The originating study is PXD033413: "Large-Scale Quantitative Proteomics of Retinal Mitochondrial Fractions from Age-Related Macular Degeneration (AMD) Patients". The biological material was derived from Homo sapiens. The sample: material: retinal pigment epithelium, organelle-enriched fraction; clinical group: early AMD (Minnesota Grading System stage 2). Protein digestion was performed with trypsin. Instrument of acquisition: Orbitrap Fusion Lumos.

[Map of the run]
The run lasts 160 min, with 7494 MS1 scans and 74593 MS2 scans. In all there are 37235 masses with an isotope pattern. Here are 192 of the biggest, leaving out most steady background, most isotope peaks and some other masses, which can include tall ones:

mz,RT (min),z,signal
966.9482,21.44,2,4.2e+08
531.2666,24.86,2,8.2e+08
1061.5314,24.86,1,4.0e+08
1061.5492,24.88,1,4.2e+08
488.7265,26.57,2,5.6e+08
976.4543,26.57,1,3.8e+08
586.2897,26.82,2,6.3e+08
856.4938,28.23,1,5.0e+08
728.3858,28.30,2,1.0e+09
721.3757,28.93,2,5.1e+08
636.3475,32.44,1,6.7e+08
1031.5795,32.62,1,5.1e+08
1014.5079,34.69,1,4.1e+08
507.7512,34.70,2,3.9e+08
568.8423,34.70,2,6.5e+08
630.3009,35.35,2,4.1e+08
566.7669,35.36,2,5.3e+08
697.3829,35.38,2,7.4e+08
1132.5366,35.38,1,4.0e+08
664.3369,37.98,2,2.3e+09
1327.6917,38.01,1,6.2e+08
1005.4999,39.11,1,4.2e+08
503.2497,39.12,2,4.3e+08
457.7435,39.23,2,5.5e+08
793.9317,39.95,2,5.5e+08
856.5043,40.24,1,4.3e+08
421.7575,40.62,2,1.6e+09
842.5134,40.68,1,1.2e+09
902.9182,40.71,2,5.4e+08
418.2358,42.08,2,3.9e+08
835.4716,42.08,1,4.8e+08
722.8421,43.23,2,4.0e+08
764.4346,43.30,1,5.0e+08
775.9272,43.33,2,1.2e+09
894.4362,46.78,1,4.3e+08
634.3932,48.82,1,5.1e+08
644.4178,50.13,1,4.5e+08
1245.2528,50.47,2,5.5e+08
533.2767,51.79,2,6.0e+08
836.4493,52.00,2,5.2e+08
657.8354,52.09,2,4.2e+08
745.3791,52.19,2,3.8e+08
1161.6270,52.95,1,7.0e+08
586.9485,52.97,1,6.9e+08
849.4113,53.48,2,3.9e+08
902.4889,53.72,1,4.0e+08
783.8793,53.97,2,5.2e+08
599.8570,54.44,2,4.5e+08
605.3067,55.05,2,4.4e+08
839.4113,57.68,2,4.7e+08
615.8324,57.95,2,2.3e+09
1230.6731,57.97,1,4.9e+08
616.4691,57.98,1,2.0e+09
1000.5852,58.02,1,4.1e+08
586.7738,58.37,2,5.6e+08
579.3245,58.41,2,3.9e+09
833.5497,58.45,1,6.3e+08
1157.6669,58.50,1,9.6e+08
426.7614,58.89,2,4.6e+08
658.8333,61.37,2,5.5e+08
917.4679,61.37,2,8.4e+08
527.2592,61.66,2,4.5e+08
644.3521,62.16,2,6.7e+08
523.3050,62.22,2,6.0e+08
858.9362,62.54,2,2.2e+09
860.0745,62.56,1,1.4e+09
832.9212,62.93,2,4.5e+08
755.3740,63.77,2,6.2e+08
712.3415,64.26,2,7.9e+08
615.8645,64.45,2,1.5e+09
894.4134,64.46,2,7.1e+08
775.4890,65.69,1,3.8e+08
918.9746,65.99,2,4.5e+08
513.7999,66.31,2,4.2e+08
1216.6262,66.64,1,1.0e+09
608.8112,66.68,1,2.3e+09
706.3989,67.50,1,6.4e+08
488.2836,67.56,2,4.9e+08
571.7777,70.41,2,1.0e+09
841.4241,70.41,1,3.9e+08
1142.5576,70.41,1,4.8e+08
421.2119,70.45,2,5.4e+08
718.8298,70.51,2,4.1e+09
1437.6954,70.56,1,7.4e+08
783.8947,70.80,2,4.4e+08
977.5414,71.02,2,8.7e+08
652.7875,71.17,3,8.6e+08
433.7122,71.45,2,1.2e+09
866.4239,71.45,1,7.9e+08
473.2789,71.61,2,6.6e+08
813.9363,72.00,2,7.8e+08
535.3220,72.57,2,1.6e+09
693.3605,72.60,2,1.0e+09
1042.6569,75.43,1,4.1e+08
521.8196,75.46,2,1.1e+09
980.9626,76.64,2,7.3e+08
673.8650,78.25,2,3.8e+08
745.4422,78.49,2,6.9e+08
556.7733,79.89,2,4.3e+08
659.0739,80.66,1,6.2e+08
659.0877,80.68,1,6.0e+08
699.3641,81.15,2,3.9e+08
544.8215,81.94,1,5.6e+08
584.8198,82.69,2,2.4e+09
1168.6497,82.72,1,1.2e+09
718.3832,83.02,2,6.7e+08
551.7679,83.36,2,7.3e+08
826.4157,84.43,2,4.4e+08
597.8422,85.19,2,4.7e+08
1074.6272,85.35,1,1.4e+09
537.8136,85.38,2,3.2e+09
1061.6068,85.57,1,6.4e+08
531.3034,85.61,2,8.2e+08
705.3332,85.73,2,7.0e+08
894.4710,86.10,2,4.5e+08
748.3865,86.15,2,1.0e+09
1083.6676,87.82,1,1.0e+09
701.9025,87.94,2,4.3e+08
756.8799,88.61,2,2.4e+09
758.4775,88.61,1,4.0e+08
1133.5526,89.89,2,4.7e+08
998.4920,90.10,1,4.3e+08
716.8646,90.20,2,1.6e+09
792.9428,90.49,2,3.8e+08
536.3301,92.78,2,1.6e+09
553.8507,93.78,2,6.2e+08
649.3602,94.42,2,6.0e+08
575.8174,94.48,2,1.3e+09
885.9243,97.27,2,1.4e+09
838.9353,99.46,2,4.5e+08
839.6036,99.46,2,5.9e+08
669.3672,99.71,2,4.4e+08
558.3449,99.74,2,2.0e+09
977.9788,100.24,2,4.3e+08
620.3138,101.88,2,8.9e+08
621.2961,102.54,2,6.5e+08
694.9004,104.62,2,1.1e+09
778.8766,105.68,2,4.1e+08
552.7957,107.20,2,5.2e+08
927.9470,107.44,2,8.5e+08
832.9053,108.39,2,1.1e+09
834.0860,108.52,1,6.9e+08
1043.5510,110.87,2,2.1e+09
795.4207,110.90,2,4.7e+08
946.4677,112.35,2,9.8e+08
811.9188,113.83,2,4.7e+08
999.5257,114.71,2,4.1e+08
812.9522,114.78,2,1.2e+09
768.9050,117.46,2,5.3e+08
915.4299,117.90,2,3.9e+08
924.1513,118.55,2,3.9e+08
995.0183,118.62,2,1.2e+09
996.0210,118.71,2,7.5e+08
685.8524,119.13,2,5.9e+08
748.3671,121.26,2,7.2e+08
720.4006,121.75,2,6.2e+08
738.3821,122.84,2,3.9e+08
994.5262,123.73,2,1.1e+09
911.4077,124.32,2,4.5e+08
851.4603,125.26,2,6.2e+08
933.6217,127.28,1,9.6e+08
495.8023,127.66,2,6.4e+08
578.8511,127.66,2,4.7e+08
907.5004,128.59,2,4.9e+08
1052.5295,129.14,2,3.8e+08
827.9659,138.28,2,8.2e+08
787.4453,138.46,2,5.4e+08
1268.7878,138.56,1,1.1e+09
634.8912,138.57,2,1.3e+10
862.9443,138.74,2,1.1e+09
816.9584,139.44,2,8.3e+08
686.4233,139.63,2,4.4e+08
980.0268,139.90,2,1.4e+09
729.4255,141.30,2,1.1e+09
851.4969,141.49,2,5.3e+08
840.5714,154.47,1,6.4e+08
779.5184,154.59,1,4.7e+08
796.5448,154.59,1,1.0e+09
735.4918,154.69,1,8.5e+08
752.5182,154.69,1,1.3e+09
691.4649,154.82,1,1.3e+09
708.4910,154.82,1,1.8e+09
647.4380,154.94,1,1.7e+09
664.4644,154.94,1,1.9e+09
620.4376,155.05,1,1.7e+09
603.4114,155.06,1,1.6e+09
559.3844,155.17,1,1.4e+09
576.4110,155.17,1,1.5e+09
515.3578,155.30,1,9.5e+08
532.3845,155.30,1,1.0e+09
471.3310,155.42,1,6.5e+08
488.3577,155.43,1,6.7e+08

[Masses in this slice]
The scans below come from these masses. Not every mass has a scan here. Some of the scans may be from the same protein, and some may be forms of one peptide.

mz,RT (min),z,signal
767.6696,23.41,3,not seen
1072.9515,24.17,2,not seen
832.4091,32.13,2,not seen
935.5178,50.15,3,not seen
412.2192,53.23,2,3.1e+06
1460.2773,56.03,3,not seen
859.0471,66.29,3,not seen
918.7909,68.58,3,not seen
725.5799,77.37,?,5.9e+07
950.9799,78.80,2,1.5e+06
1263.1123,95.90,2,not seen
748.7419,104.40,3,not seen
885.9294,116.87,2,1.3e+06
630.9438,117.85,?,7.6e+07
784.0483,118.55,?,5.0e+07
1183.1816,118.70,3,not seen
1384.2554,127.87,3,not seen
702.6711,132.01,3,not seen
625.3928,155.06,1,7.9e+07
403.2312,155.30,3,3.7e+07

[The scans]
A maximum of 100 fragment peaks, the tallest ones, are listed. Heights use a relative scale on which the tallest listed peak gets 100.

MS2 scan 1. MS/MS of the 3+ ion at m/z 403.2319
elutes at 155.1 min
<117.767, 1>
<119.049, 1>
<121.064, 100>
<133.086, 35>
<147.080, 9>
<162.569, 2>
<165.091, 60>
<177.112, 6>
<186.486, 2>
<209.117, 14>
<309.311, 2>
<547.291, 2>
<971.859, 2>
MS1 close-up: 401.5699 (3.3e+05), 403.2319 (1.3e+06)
Assignments: no ion series assigned
What it could be: {"GPVVSLWPAPGK": "60%"}
Protein: Glycerophosphocholine cholinephosphodiesterase ENPP6 (ENPP6, Q6UWR7), if the peptide is right

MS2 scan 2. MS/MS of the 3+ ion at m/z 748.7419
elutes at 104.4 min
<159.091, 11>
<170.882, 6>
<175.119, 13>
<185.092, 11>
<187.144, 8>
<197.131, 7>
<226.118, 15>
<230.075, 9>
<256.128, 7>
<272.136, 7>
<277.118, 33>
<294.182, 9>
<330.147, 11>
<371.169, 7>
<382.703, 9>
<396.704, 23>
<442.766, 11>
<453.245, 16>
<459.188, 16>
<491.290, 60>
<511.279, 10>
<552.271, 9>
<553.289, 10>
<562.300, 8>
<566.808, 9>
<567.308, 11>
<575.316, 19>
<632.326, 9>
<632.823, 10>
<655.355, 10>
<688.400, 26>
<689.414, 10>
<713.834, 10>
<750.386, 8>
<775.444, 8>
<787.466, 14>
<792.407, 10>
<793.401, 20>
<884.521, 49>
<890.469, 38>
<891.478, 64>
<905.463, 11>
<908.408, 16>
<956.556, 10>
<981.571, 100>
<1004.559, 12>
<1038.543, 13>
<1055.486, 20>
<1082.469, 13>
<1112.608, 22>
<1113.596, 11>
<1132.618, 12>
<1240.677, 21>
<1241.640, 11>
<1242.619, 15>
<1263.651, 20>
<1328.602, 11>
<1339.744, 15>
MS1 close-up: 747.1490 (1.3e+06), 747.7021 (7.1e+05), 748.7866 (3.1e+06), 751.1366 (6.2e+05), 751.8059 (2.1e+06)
Assignments: 175.119 -> y1 +R, 575.316 -> y5, 688.400 -> y6 +I, 787.466 -> y7 +V, 884.521 -> y8 +P, 442.766 -> y8^2, 981.571 -> y9 +P, 491.290 -> y9^2, 1112.608 -> y10 +M, 1240.677 -> y11 +Q, 1339.744 -> y12 +V, 230.075 -> b2 +DN, 792.407 -> b7, 396.704 -> b7^2, 453.245 -> b8^2 +L, 1004.559 -> b9 +V, 1132.618 -> b10 +Q, 566.808 -> b10^2, 1263.651 -> b11 +M, 632.326 -> b11^2, 185.092 -> internal-SP, 294.182 -> internal-PPV, 567.308 -> b10^2+i, 632.823 -> b11^2+i
What it could be: {"DNKSPLHLVQMPPVIVETAR": "99%"}
Protein: Phosphatidylinositol 4-kinase type 2-alpha (PI4K2A, Q9BTU6)

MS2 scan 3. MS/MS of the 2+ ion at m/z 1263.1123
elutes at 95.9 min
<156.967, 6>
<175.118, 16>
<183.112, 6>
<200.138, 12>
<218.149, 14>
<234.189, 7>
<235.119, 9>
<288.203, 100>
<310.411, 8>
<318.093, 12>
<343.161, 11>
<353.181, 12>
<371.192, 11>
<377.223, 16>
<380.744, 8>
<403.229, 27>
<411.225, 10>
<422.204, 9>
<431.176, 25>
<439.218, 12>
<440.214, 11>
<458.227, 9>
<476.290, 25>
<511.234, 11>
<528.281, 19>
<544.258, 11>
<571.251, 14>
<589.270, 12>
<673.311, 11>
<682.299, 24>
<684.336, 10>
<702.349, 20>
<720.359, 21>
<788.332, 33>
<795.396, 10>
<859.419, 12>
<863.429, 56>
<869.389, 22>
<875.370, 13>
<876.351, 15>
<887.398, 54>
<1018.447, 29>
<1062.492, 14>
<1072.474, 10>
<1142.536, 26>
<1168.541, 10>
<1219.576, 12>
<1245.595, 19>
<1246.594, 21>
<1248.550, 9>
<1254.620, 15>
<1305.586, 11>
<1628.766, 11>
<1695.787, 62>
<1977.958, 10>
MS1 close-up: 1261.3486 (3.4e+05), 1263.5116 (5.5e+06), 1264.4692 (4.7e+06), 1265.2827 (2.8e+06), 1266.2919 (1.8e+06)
Assignments: 218.149 -> y2 +AK, 528.281 -> y4 +FY, 1142.536 -> y10, 1695.787 -> y16, 371.192 -> b3 +ELQ, 458.227 -> b4 +S, 589.270 -> b5 +M, 702.349 -> b6 +L, 200.138 -> y2-H2O, 353.181 -> b3-H2O, 440.214 -> b4-H2O, 571.251 -> b5-H2O, 684.336 -> b6-H2O, 343.161 -> internal-QVD
What it could be: {"ELQSMLKPGGQVDGDEALEFYAK": "90%"}
Protein: Inositol 1,4,5-trisphosphate-gated calcium channel ITPR1 (ITPR1, Q14643)

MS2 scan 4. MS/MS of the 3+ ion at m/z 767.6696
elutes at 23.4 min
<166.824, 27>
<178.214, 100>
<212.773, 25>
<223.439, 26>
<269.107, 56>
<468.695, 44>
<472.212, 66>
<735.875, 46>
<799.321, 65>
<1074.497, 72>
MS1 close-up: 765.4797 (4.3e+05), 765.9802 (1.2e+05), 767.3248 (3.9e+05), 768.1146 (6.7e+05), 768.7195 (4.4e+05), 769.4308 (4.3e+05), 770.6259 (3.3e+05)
Assignments: 1074.497 -> y11, 472.212 -> b4, 799.321 -> b7 +PDD, 468.695 -> b8^2 +H
What it could be: {"READPDDHYQPGEGTQATADK": "60%"}
Protein: Inositol 1,4,5-trisphosphate-gated calcium channel ITPR1 (ITPR1, Q14643), if the peptide is right

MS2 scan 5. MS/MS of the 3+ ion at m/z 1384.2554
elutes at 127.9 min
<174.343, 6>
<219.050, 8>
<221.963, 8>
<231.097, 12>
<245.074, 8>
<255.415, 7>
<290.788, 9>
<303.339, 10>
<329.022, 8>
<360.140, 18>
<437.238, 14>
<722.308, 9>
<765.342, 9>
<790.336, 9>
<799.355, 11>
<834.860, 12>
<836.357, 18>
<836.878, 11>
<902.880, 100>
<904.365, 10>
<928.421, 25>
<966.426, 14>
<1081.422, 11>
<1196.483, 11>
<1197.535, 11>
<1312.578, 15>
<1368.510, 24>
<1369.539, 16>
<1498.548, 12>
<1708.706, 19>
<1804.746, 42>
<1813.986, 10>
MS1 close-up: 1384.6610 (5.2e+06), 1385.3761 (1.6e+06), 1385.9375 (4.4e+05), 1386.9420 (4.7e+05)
Assignments: 966.426 -> y8, 1196.483 -> y10 +DD, 1368.510 -> y12 +GD, 1804.746 -> y16, 902.880 -> y16^2, 928.421 -> b9, 1312.578 -> b13, 231.097 -> internal-TE, 245.074 -> internal-DE, 360.140 -> internal-TEE, 437.238 -> internal-PPLE
What it could be: {"LGLGIDEDDPTADDTSAAVTEEMPPLEGDDDTSRMEEVD": "60%"}
Protein: Heat shock protein HSP 90-alpha (HSP90AA1, P07900), if the peptide is right

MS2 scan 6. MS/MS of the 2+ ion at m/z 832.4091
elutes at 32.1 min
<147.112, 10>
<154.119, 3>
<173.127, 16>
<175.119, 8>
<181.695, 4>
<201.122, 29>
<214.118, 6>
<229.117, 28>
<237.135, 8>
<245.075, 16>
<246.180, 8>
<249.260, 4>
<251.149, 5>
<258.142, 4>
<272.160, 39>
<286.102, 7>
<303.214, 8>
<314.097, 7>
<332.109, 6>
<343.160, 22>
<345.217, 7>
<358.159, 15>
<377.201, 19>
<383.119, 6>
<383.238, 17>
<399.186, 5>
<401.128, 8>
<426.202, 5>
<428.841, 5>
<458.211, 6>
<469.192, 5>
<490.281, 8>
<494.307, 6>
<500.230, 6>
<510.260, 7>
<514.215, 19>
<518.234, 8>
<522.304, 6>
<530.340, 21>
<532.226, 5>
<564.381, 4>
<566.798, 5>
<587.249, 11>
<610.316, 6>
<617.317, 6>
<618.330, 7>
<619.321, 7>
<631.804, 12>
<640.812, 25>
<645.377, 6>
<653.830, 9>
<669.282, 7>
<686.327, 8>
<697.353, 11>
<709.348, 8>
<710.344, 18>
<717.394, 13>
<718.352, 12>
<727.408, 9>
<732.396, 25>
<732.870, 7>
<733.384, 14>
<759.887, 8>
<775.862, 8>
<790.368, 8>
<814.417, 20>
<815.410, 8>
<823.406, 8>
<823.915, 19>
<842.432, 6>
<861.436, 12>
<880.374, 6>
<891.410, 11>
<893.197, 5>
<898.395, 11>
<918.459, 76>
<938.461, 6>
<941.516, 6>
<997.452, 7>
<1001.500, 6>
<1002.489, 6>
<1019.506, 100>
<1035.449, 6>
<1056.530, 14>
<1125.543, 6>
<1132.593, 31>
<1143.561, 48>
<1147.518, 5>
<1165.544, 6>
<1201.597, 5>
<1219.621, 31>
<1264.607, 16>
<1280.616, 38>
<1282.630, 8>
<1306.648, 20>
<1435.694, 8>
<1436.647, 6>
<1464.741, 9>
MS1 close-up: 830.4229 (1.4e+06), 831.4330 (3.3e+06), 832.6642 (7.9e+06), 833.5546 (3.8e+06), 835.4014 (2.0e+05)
Assignments: 147.112 -> y1 +K, 303.214 -> y2 +R, 530.340 -> y4 +QV, 732.396 -> y6 +SD, 861.436 -> y7 +E, 918.459 -> y8 +G, 1019.506 -> y9 +T, 510.260 -> y9^2, 1132.593 -> y10 +L, 566.798 -> y10^2, 1219.621 -> y11 +S, 610.316 -> y11^2, 1306.648 -> y12 +S, 653.830 -> y12^2, 1435.694 -> y13 +E, 718.352 -> y13^2, 775.862 -> y14^2 +D, 229.117 -> b2 +ID, 358.159 -> b3 +E, 532.226 -> b5 +SS, 1001.500 -> y9-H2O, 1002.489 -> y9-NH3, 709.348 -> y13-H2O^2, 514.215 -> b5-H2O, 201.122 -> a2, 823.406 -> precursor-H2O^2, 245.075 -> internal-DE, 314.097 -> internal-DES-H2O, 332.109 -> internal-DES, 343.160 -> internal-DQV
What it could be: {"IDESSLTGESDQVRK": "99%"}
Protein: Plasma membrane calcium-transporting ATPase 2 (ATP2B2, Q01814)
Probably mixed in: TVAIHSDVDASSVHVK, 2+, precursor 832.93. Ions: 246.180 -> y2, 272.160 -> b3, 383.238 -> y3, 522.304 -> b5, 727.408 -> y7, 842.432 -> y8, 1056.530 -> y10, 1143.561 -> y11, 1280.616 -> y12, 1464.741 -> y14

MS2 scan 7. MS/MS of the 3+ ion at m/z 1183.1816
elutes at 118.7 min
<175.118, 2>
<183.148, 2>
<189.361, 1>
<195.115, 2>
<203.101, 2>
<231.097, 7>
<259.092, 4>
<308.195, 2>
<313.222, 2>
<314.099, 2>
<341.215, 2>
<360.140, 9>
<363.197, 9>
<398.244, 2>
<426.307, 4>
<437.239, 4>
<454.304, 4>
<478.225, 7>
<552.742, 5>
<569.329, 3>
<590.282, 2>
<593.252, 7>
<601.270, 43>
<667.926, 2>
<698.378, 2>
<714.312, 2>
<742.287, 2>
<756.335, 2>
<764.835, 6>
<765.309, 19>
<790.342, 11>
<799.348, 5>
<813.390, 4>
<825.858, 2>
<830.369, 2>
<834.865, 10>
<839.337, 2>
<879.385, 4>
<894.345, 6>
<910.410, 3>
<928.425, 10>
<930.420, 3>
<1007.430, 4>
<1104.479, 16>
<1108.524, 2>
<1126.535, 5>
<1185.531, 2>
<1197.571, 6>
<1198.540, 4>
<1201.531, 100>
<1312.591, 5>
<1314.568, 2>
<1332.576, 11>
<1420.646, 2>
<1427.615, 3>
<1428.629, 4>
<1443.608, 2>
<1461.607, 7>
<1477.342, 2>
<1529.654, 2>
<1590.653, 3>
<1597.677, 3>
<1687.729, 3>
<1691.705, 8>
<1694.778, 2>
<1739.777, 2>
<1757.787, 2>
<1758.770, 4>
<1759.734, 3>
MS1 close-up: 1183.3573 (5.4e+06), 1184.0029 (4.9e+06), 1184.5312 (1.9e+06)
Assignments: 175.118 -> y1 +R, 363.197 -> y3 +TS, 478.225 -> y4 +D, 593.252 -> y5 +D, 765.309 -> y7 +GD, 894.345 -> y8 +E, 1007.430 -> y9 +L, 1104.479 -> y10 +P, 552.742 -> y10^2, 1201.531 -> y11 +P, 601.270 -> y11^2, 1332.576 -> y12 +M, 1461.607 -> y13 +E, 1590.653 -> y14 +E, 1691.705 -> y15 +T, 341.215 -> b4, 454.304 -> b5 +I, 569.329 -> b6 +D, 698.378 -> b7 +E, 813.390 -> b8 +D, 928.425 -> b9 +D, 1126.535 -> b11 +PT, 1197.571 -> b12 +A, 1312.591 -> b13 +D, 1427.615 -> b14 +D, 1757.787 -> b18, 1314.568 -> y12-H2O, 1443.608 -> y13-H2O, 910.410 -> b9-H2O, 1108.524 -> b11-H2O, 1597.677 -> b16-H2O, 1739.777 -> b18-H2O, 313.222 -> a4, 426.307 -> a5, 203.101 -> internal-TE-CO, 231.097 -> internal-TE, 259.092 -> internal-EE, 308.195 -> internal-PPL, 360.140 -> internal-TEE, 437.239 -> internal-PPLE, 1428.629 -> b14+i
What it could be: {"LGLGIDEDDPTADDTSAAVTEEMPPLEGDDDTSR": "99%"}
Protein: Heat shock protein HSP 90-alpha (HSP90AA1, P07900)

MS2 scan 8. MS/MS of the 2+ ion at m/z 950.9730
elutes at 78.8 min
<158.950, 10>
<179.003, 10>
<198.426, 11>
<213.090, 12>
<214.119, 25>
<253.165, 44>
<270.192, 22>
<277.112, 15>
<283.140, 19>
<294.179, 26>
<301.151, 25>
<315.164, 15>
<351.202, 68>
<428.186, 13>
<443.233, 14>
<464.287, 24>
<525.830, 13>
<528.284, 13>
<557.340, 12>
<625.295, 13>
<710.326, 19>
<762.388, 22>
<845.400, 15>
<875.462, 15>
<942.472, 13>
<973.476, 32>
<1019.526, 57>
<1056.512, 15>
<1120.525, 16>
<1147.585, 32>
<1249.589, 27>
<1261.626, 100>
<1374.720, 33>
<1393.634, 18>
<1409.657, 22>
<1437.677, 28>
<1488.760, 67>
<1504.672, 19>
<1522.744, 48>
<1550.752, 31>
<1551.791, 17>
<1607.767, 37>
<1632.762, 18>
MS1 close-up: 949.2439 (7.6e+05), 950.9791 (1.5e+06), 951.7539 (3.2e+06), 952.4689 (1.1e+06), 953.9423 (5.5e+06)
Assignments: 294.179 -> y2 +FK, 351.202 -> y3 +G, 464.287 -> y4 +I, 270.192 -> b2 +IR, 845.400 -> b7, 973.476 -> b8 +Q, 1120.525 -> b9 +F, 1249.589 -> b10 +E, 625.295 -> b10^2, 1437.677 -> b12 +ST, 1550.752 -> b13 +I, 1607.767 -> b14 +G, 253.165 -> b2-NH3, 710.326 -> b12-H2O^2, 1522.744 -> a13, 942.472 -> precursor-NH3^2
What it could be: {"IRPGEYEQFESTIGFK": "99%"}
Protein: Band 4.1-like protein 1 (EPB41L1, Q9H4G0)

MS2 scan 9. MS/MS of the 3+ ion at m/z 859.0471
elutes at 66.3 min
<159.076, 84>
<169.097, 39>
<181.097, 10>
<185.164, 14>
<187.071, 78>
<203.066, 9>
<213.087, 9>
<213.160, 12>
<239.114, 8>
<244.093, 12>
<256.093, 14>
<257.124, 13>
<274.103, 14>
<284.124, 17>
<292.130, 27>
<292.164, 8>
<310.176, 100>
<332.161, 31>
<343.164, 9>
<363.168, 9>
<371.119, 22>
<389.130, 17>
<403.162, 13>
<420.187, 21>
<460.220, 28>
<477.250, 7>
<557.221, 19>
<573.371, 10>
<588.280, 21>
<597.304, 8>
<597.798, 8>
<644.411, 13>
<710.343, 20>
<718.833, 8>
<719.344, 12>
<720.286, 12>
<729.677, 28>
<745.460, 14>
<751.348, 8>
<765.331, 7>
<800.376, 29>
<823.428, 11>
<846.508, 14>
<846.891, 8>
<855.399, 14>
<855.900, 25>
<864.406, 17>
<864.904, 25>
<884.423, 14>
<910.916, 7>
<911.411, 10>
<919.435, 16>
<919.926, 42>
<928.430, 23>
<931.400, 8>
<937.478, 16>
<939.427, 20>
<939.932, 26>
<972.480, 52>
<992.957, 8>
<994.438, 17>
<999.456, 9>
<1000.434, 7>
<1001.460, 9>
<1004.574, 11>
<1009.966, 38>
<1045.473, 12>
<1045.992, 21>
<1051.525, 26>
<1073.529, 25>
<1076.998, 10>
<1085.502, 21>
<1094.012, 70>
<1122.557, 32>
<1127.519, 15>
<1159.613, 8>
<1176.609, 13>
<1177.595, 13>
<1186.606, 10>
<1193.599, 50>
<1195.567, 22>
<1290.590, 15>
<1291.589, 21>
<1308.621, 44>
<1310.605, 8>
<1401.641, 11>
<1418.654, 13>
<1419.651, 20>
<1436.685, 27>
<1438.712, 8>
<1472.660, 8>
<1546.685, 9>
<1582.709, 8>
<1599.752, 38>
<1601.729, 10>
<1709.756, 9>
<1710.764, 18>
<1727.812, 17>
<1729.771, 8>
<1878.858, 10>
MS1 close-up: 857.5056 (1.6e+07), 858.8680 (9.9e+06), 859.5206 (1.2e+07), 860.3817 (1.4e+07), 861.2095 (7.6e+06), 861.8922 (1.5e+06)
Assignments: 310.176 -> y2 +YK, 710.343 -> y5 +RED, 823.428 -> y6 +L, 937.478 -> y7 +N, 1051.525 -> y8 +N, 1122.557 -> y9 +A, 1193.599 -> y10 +A, 597.304 -> y10^2, 1308.621 -> y11 +D, 1436.685 -> y12 +Q, 718.833 -> y12^2, 1599.752 -> y13 +Y, 800.376 -> y13^2, 1727.812 -> y14 +Q, 864.406 -> y14^2, 928.430 -> y15^2 +Q, 1009.966 -> y16^2 +Y, 1045.473 -> y17^2 +A, 1094.012 -> y18^2 +P, 187.071 -> b2 +GE, 274.103 -> b3 +S, 389.130 -> b4 +D, 557.221 -> b6 +PA, 720.286 -> b7 +Y, 292.164 -> y2-H2O, 1290.590 -> y11-H2O, 1291.589 -> y11-NH3, 1418.654 -> y12-H2O, 1419.651 -> y12-NH3, 1582.709 -> y13-NH3, 1709.756 -> y14-H2O, 1710.764 -> y14-NH3, 855.399 -> y14-H2O^2, 855.900 -> y14-NH3^2, 919.435 -> y15-H2O^2, 919.926 -> y15-NH3^2, 1001.460 -> y16-NH3^2, 1085.502 -> y18-NH3^2, 256.093 -> b3-H2O, 371.119 -> b4-H2O, 159.076 -> a2, 169.097 -> internal-PA, 203.066 -> internal-SD, 213.087 -> internal-DP, 244.093 -> internal-QD, 257.124 -> internal-QQ, 284.124 -> internal-DPA, 292.130 -> internal-YQ, 332.161 -> internal-PAY, 363.168 -> internal-AYQ, 420.187 -> internal-YQQ, 460.220 -> internal-PAYQ, 588.280 -> internal-PAYQQ, 864.904 -> y14^2+i
What it could be: {"GESDPAYQQYQDAANNLREDYK": "99%"}
Protein: Protein disulfide-isomerase A4 (PDIA4, P13667)

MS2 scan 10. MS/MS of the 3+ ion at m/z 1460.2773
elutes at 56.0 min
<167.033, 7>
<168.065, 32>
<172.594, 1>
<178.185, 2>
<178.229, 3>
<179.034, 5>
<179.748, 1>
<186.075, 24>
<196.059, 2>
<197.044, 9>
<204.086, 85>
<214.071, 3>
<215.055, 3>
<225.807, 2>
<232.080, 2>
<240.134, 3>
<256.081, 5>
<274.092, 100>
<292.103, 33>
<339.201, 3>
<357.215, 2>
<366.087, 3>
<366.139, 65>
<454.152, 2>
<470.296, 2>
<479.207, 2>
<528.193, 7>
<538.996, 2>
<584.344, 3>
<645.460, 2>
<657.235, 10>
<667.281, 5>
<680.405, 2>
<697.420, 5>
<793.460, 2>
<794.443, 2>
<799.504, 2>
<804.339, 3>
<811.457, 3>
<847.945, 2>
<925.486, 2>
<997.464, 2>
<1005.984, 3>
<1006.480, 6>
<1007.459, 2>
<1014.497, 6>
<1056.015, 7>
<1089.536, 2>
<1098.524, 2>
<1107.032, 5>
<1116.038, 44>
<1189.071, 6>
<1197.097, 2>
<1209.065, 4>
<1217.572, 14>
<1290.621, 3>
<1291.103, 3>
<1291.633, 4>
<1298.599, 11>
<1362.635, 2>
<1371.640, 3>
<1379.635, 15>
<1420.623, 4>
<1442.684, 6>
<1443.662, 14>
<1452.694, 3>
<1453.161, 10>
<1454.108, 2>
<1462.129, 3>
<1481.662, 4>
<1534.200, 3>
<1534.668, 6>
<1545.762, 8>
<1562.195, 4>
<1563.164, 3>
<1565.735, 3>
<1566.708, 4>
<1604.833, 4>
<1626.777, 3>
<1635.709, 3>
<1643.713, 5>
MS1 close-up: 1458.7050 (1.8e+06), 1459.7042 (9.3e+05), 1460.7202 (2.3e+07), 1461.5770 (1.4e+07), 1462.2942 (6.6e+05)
Assignments: 479.207 -> y4, 667.281 -> y6 +ST, 804.339 -> y7 +H, 357.215 -> b4, 470.296 -> b5 +I, 584.344 -> b6 +N, 697.420 -> b7 +I, 811.457 -> b8 +N, 240.134 -> b3-H2O, 339.201 -> b4-H2O, 680.405 -> b7-NH3, 793.460 -> b8-H2O, 794.443 -> b8-NH3, 168.065 -> ox HexNAc-2H2O, 186.075 -> ox HexNAc-H2O, 204.086 -> ox HexNAc, 274.092 -> ox NeuAc-H2O, 292.103 -> ox NeuAc, 366.139 -> ox HexHexNAc, 528.193 -> ox Hex2HexNAc, 657.235 -> ox HexHexNAcNeuAc, 1014.497 -> Y0^2, 1116.038 -> Y1^2, 1189.071 -> Y1+Fuc^2, 1217.572 -> Y2^2, 1290.621 -> Y2+Fuc^2, 1298.599 -> Y3^2, 1379.635 -> Y4^2
What it could be: {"VASVININPN(HexNAc4Hex5Fuc1NeuAc2)TTHSTGSC(cam)R": "90%"}
Protein: Lysosome-associated membrane glycoprotein 2 (LAMP2, P13473)

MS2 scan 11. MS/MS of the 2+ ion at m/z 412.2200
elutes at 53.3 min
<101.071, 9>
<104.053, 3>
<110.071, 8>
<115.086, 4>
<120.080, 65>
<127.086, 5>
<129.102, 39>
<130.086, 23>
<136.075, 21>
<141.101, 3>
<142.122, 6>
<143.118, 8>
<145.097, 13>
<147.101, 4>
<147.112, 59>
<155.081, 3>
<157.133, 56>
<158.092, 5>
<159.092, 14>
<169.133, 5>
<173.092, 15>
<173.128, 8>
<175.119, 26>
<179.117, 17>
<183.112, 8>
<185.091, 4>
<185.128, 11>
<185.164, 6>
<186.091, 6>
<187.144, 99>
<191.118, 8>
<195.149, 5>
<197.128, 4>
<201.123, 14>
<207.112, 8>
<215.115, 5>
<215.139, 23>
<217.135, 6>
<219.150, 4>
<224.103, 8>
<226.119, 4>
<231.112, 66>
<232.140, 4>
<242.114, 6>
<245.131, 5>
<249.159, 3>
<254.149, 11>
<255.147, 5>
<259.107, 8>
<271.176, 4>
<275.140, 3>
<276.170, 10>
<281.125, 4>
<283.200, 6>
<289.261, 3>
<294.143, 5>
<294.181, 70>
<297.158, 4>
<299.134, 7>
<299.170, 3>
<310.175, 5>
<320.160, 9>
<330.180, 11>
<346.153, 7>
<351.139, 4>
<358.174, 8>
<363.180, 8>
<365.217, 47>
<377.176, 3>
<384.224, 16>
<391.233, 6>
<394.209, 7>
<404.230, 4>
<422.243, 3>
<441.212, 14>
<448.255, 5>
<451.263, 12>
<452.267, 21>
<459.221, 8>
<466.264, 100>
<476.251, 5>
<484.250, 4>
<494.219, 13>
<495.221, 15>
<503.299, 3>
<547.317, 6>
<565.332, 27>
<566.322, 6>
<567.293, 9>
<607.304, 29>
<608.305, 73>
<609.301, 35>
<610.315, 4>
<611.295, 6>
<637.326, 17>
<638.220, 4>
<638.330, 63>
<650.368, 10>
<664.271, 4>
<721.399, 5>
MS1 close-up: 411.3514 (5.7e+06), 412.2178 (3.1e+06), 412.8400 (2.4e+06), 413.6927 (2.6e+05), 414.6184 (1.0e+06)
Assignments: 147.112 -> y1 +K, 294.181 -> y2 +F, 365.217 -> y3 +A, 466.264 -> y4 +T, 565.332 -> y5 +V, 259.107 -> b2 +(pyro)-EF, 358.174 -> b3 +V, 459.221 -> b4 +T, 129.102 -> y1-H2O, 130.086 -> y1-NH3, 276.170 -> y2-H2O, 448.255 -> y4-H2O, 547.317 -> y5-H2O, 441.212 -> b4-H2O, 231.112 -> a2, 330.180 -> a3, 320.160 -> internal-TAF, 120.080 -> imm. F
What it could be: {"(pyro)-EFVTAFK": "75%"}
Protein: Protein disulfide-isomerase A4 (PDIA4, P13667), if the peptide is right

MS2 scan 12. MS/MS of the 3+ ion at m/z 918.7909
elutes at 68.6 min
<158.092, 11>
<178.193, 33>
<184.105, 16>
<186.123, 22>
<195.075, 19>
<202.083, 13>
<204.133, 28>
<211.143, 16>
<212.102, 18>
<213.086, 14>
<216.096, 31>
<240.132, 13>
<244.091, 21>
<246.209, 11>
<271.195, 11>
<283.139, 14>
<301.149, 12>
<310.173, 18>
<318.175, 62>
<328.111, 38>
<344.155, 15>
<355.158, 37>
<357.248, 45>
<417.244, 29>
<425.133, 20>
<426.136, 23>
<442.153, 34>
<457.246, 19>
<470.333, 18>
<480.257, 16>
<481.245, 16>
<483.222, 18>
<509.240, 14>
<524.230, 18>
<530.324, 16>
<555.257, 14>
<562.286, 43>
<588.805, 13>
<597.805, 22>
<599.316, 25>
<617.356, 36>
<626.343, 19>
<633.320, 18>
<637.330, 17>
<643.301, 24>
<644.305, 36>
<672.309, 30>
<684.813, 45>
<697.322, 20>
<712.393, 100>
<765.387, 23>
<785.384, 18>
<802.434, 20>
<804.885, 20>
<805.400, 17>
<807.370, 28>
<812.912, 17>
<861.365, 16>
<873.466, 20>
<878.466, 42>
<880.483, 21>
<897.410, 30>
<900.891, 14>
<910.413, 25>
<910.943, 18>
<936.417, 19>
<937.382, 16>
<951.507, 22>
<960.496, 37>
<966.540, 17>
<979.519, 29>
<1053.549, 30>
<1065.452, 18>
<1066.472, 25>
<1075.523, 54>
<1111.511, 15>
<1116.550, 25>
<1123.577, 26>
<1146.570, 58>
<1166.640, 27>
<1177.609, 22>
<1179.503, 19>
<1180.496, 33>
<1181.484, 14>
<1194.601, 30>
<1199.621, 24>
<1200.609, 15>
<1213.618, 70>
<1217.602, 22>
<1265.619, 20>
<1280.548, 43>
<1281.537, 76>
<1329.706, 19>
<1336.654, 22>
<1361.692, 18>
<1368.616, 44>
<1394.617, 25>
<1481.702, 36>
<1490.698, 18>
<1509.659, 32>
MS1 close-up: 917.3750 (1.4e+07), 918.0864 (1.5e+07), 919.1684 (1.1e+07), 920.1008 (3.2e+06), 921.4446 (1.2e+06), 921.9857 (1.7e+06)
Assignments: 204.133 -> y2 +GK, 318.175 -> y3 +N, 417.244 -> y4 +V, 530.324 -> y5 +L, 617.356 -> y6 +S, 802.434 -> y8 +NA, 873.466 -> y9 +A, 960.496 -> y10 +S, 1075.523 -> y11 +D, 1146.570 -> y12 +A, 1217.602 -> y13 +A, 186.123 -> b2 +KG, 301.149 -> b3 +D, 599.316 -> b6 +GLQ, 712.393 -> b7 +L, 880.483 -> b9 +PA, 951.507 -> b10 +A, 1123.577 -> b12 +DG, 562.286 -> b12^2, 1194.601 -> b13 +A, 597.805 -> b13^2, 1265.619 -> b14 +A, 633.320 -> b14^2, 1336.654 -> b15 +A, 804.885 -> b18^2 +SNA, 283.139 -> b3-H2O, 588.805 -> b13-H2O^2, 240.132 -> internal-PAA, 244.091 -> internal-ADG, 344.155 -> internal-AASN, 355.158 -> internal-PAAD
What it could be: {"KGDGLQLPAADGAAASNAADSANASLVNGK": "99%"}
Protein: Plasma membrane calcium-transporting ATPase 2 (ATP2B2, Q01814)
Probably mixed in: NVTGHYISPFHDIPLK, 2+, precursor 919.48. Ions: 357.248 -> y3, 470.333 -> y4, 509.240 -> b5, 672.309 -> b6, 785.384 -> b7, 966.540 -> y8, 1166.640 -> y10, 1329.706 -> y11, 1368.616 -> b12, 1481.702 -> b13

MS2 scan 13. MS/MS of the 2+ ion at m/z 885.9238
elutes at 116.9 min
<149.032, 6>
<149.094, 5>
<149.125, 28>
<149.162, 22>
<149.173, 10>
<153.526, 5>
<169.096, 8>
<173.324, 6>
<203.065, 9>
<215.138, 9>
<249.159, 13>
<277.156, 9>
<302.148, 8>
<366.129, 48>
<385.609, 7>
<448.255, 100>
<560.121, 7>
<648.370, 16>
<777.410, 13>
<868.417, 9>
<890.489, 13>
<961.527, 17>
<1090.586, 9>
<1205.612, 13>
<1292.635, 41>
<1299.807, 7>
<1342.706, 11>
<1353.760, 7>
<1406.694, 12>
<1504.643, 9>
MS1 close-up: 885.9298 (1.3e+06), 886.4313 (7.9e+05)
Assignments: 448.255 -> y4, 648.370 -> y6 +SL, 777.410 -> y7 +E, 890.489 -> y8 +L, 961.527 -> y9 +A, 1090.586 -> y10 +E, 1205.612 -> y11 +D, 1292.635 -> y12 +S, 203.065 -> b2 +SD, 366.129 -> b3 +Y, 277.156 -> y2-NH3, 302.148 -> internal-PGF
What it could be: {"SDYISDEALESLPGFK": "99%"}
Protein: Glycerophosphocholine cholinephosphodiesterase ENPP6 (ENPP6, Q6UWR7)

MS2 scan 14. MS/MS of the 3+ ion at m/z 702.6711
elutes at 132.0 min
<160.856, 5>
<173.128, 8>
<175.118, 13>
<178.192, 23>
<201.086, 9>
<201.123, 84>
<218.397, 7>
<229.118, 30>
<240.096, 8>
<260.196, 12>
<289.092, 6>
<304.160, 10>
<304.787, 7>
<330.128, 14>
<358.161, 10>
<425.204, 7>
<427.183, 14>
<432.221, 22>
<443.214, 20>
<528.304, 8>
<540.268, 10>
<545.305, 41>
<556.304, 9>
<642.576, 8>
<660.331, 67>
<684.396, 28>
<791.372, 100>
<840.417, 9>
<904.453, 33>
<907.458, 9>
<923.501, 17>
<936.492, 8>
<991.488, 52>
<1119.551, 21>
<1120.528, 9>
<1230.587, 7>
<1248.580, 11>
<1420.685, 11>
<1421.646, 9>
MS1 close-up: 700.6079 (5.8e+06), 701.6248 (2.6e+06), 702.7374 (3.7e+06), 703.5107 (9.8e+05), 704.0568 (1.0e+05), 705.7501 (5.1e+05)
Assignments: 175.118 -> y1 +R, 304.160 -> y2 +E, 432.221 -> y3 +Q, 545.305 -> y4 +L, 660.331 -> y5 +D, 791.372 -> y6 +M, 904.453 -> y7 +L, 991.488 -> y8 +S, 1119.551 -> y9 +Q, 1248.580 -> y10 +E, 1420.685 -> y12 +TA, 229.118 -> b2 +DL, 358.161 -> b3 +E, 1230.587 -> y10-H2O, 427.183 -> b4-H2O, 540.268 -> b5-H2O, 840.417 -> b8-H2O, 201.123 -> a2, 201.086 -> internal-AE
What it could be: {"DLESLQTAEQSLMDLQER": "99%"}
Protein: Stromal interaction molecule 2 (STIM2, Q9P246)

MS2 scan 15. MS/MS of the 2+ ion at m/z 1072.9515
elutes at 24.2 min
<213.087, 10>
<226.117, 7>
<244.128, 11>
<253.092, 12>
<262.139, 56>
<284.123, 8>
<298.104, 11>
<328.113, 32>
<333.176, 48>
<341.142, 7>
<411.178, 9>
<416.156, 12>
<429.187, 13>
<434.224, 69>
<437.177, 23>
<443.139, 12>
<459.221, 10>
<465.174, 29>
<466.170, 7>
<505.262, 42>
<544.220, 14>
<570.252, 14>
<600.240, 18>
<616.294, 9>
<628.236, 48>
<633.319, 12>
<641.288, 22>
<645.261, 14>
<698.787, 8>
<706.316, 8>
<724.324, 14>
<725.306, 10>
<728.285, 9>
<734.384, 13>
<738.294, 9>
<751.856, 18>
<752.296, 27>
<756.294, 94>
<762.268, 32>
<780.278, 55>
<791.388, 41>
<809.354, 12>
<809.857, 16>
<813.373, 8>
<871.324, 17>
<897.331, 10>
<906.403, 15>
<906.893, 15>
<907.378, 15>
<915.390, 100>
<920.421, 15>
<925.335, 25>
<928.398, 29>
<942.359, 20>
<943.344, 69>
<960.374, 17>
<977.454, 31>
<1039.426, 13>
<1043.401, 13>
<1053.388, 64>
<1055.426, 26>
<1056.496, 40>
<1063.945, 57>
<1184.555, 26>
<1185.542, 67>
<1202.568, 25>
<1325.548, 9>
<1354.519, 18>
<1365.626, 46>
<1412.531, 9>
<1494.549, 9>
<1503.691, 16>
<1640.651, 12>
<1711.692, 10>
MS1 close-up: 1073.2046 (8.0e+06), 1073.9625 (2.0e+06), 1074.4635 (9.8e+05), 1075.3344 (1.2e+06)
Assignments: 262.139 -> y2 +DK, 333.176 -> y3 +A, 434.224 -> y4 +T, 505.262 -> y5 +A, 633.319 -> y6 +Q, 791.388 -> y8 +GT, 920.421 -> y9 +E, 977.454 -> y10 +G, 1202.568 -> y12 +QP, 1365.626 -> y13 +Y, 809.354 -> y15^2 +DH, 780.278 -> b7, 943.344 -> b8 +Y, 1354.519 -> b12, 1640.651 -> b15 +GTQ, 1711.692 -> b16 +A, 244.128 -> y2-H2O, 616.294 -> y6-NH3, 1056.496 -> y11-H2O, 1184.555 -> y12-H2O, 1185.542 -> y12-NH3, 906.403 -> y17-H2O^2, 906.893 -> y17-NH3^2, 298.104 -> b3-H2O, 762.268 -> b7-H2O, 925.335 -> b8-H2O, 1053.388 -> b9-H2O, 1063.945 -> precursor-H2O^2, 213.087 -> internal-DP, 226.117 -> internal-QP, 253.092 -> internal-DH, 284.123 -> internal-ADP, 328.113 -> internal-DPD, 416.156 -> internal-DHY, 429.187 -> internal-HYQ, 443.139 -> internal-DPDD, 465.174 -> internal-PDDH, 570.252 -> internal-PGEGTQ, 628.236 -> internal-PDDHY, 756.294 -> internal-PDDHYQ, 809.857 -> y15^2+i
What it could be: {"EADPDDHYQPGEGTQATADK": "99%"}
Protein: Inositol 1,4,5-trisphosphate-gated calcium channel ITPR1 (ITPR1, Q14643)

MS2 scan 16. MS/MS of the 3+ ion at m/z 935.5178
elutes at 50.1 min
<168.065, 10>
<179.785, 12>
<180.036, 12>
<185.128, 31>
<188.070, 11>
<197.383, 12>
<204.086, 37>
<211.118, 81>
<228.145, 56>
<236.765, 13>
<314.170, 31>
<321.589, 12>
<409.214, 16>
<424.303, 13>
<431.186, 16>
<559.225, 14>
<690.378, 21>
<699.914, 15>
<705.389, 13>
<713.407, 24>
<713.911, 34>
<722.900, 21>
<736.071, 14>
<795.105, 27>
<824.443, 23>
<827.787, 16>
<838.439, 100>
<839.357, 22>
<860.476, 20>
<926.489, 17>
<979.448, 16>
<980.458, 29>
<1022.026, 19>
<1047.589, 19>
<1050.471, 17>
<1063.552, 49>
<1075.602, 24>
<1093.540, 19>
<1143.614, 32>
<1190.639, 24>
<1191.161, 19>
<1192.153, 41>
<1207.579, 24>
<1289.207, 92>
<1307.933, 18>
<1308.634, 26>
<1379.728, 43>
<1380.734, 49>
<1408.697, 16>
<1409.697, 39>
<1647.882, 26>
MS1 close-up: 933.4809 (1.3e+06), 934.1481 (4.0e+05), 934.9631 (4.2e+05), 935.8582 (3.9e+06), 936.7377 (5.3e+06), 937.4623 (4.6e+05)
Assignments: 1379.728 -> y15, 690.378 -> y15^2, 1192.153 -> y25^2, 1289.207 -> y27^2 +PP, 228.145 -> b2 +AR, 713.407 -> b7, 1075.602 -> b11, 409.214 -> y4-NH3, 211.118 -> b2-NH3, 1380.734 -> y15+i
What it could be: {"ARPPPPPPPPAPPRPPPAAPSPPAAPGPR": "60%"}
Protein: Taperin (TPRN, Q4KMQ1), if the peptide is right

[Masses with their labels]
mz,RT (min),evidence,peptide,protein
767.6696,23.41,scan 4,READPDDHYQPGEGTQATADK (uncertain),"ITPR1, if the peptide is right"
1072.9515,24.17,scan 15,EADPDDHYQPGEGTQATADK,ITPR1
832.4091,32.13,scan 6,IDESSLTGESDQVRK,ATP2B2
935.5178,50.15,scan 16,ARPPPPPPPPAPPRPPPAAPSPPAAPGPR (uncertain),"TPRN, if the peptide is right"
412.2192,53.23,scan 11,(pyro)-EFVTAFK (uncertain),"PDIA4, if the peptide is right"
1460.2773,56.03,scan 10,VASVININPN(HexNAc4Hex5Fuc1NeuAc2)TTHSTGSC(cam)R,LAMP2
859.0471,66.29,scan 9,GESDPAYQQYQDAANNLREDYK,PDIA4
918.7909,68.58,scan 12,KGDGLQLPAADGAAASNAADSANASLVNGK,ATP2B2
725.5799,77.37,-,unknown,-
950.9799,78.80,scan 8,IRPGEYEQFESTIGFK,EPB41L1
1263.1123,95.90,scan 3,ELQSMLKPGGQVDGDEALEFYAK,ITPR1
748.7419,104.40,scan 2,DNKSPLHLVQMPPVIVETAR,PI4K2A
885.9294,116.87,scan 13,SDYISDEALESLPGFK,ENPP6
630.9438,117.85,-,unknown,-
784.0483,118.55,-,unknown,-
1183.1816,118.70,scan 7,LGLGIDEDDPTADDTSAAVTEEMPPLEGDDDTSR,HSP90AA1
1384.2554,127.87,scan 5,LGLGIDEDDPTADDTSAAVTEEMPPLEGDDDTSRMEEVD (uncertain),"HSP90AA1, if the peptide is right"
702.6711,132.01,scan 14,DLESLQTAEQSLMDLQER,STIM2
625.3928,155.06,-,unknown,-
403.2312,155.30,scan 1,GPVVSLWPAPGK (uncertain),"ENPP6, if the peptide is right"

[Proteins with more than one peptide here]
- Scans 3 and 15: 2 peptides of Inositol 1,4,5-trisphosphate-gated calcium channel ITPR1 (ITPR1, Q14643). These scans cover residues 1941-1960 and 2177-2199 of its 2758 residues. Scan 4 may belong here too.
- Scans 6 and 12: 2 peptides of Plasma membrane calcium-transporting ATPase 2 (ATP2B2, Q01814). These scans cover residues 236-250 and 306-335 of its 1243 residues.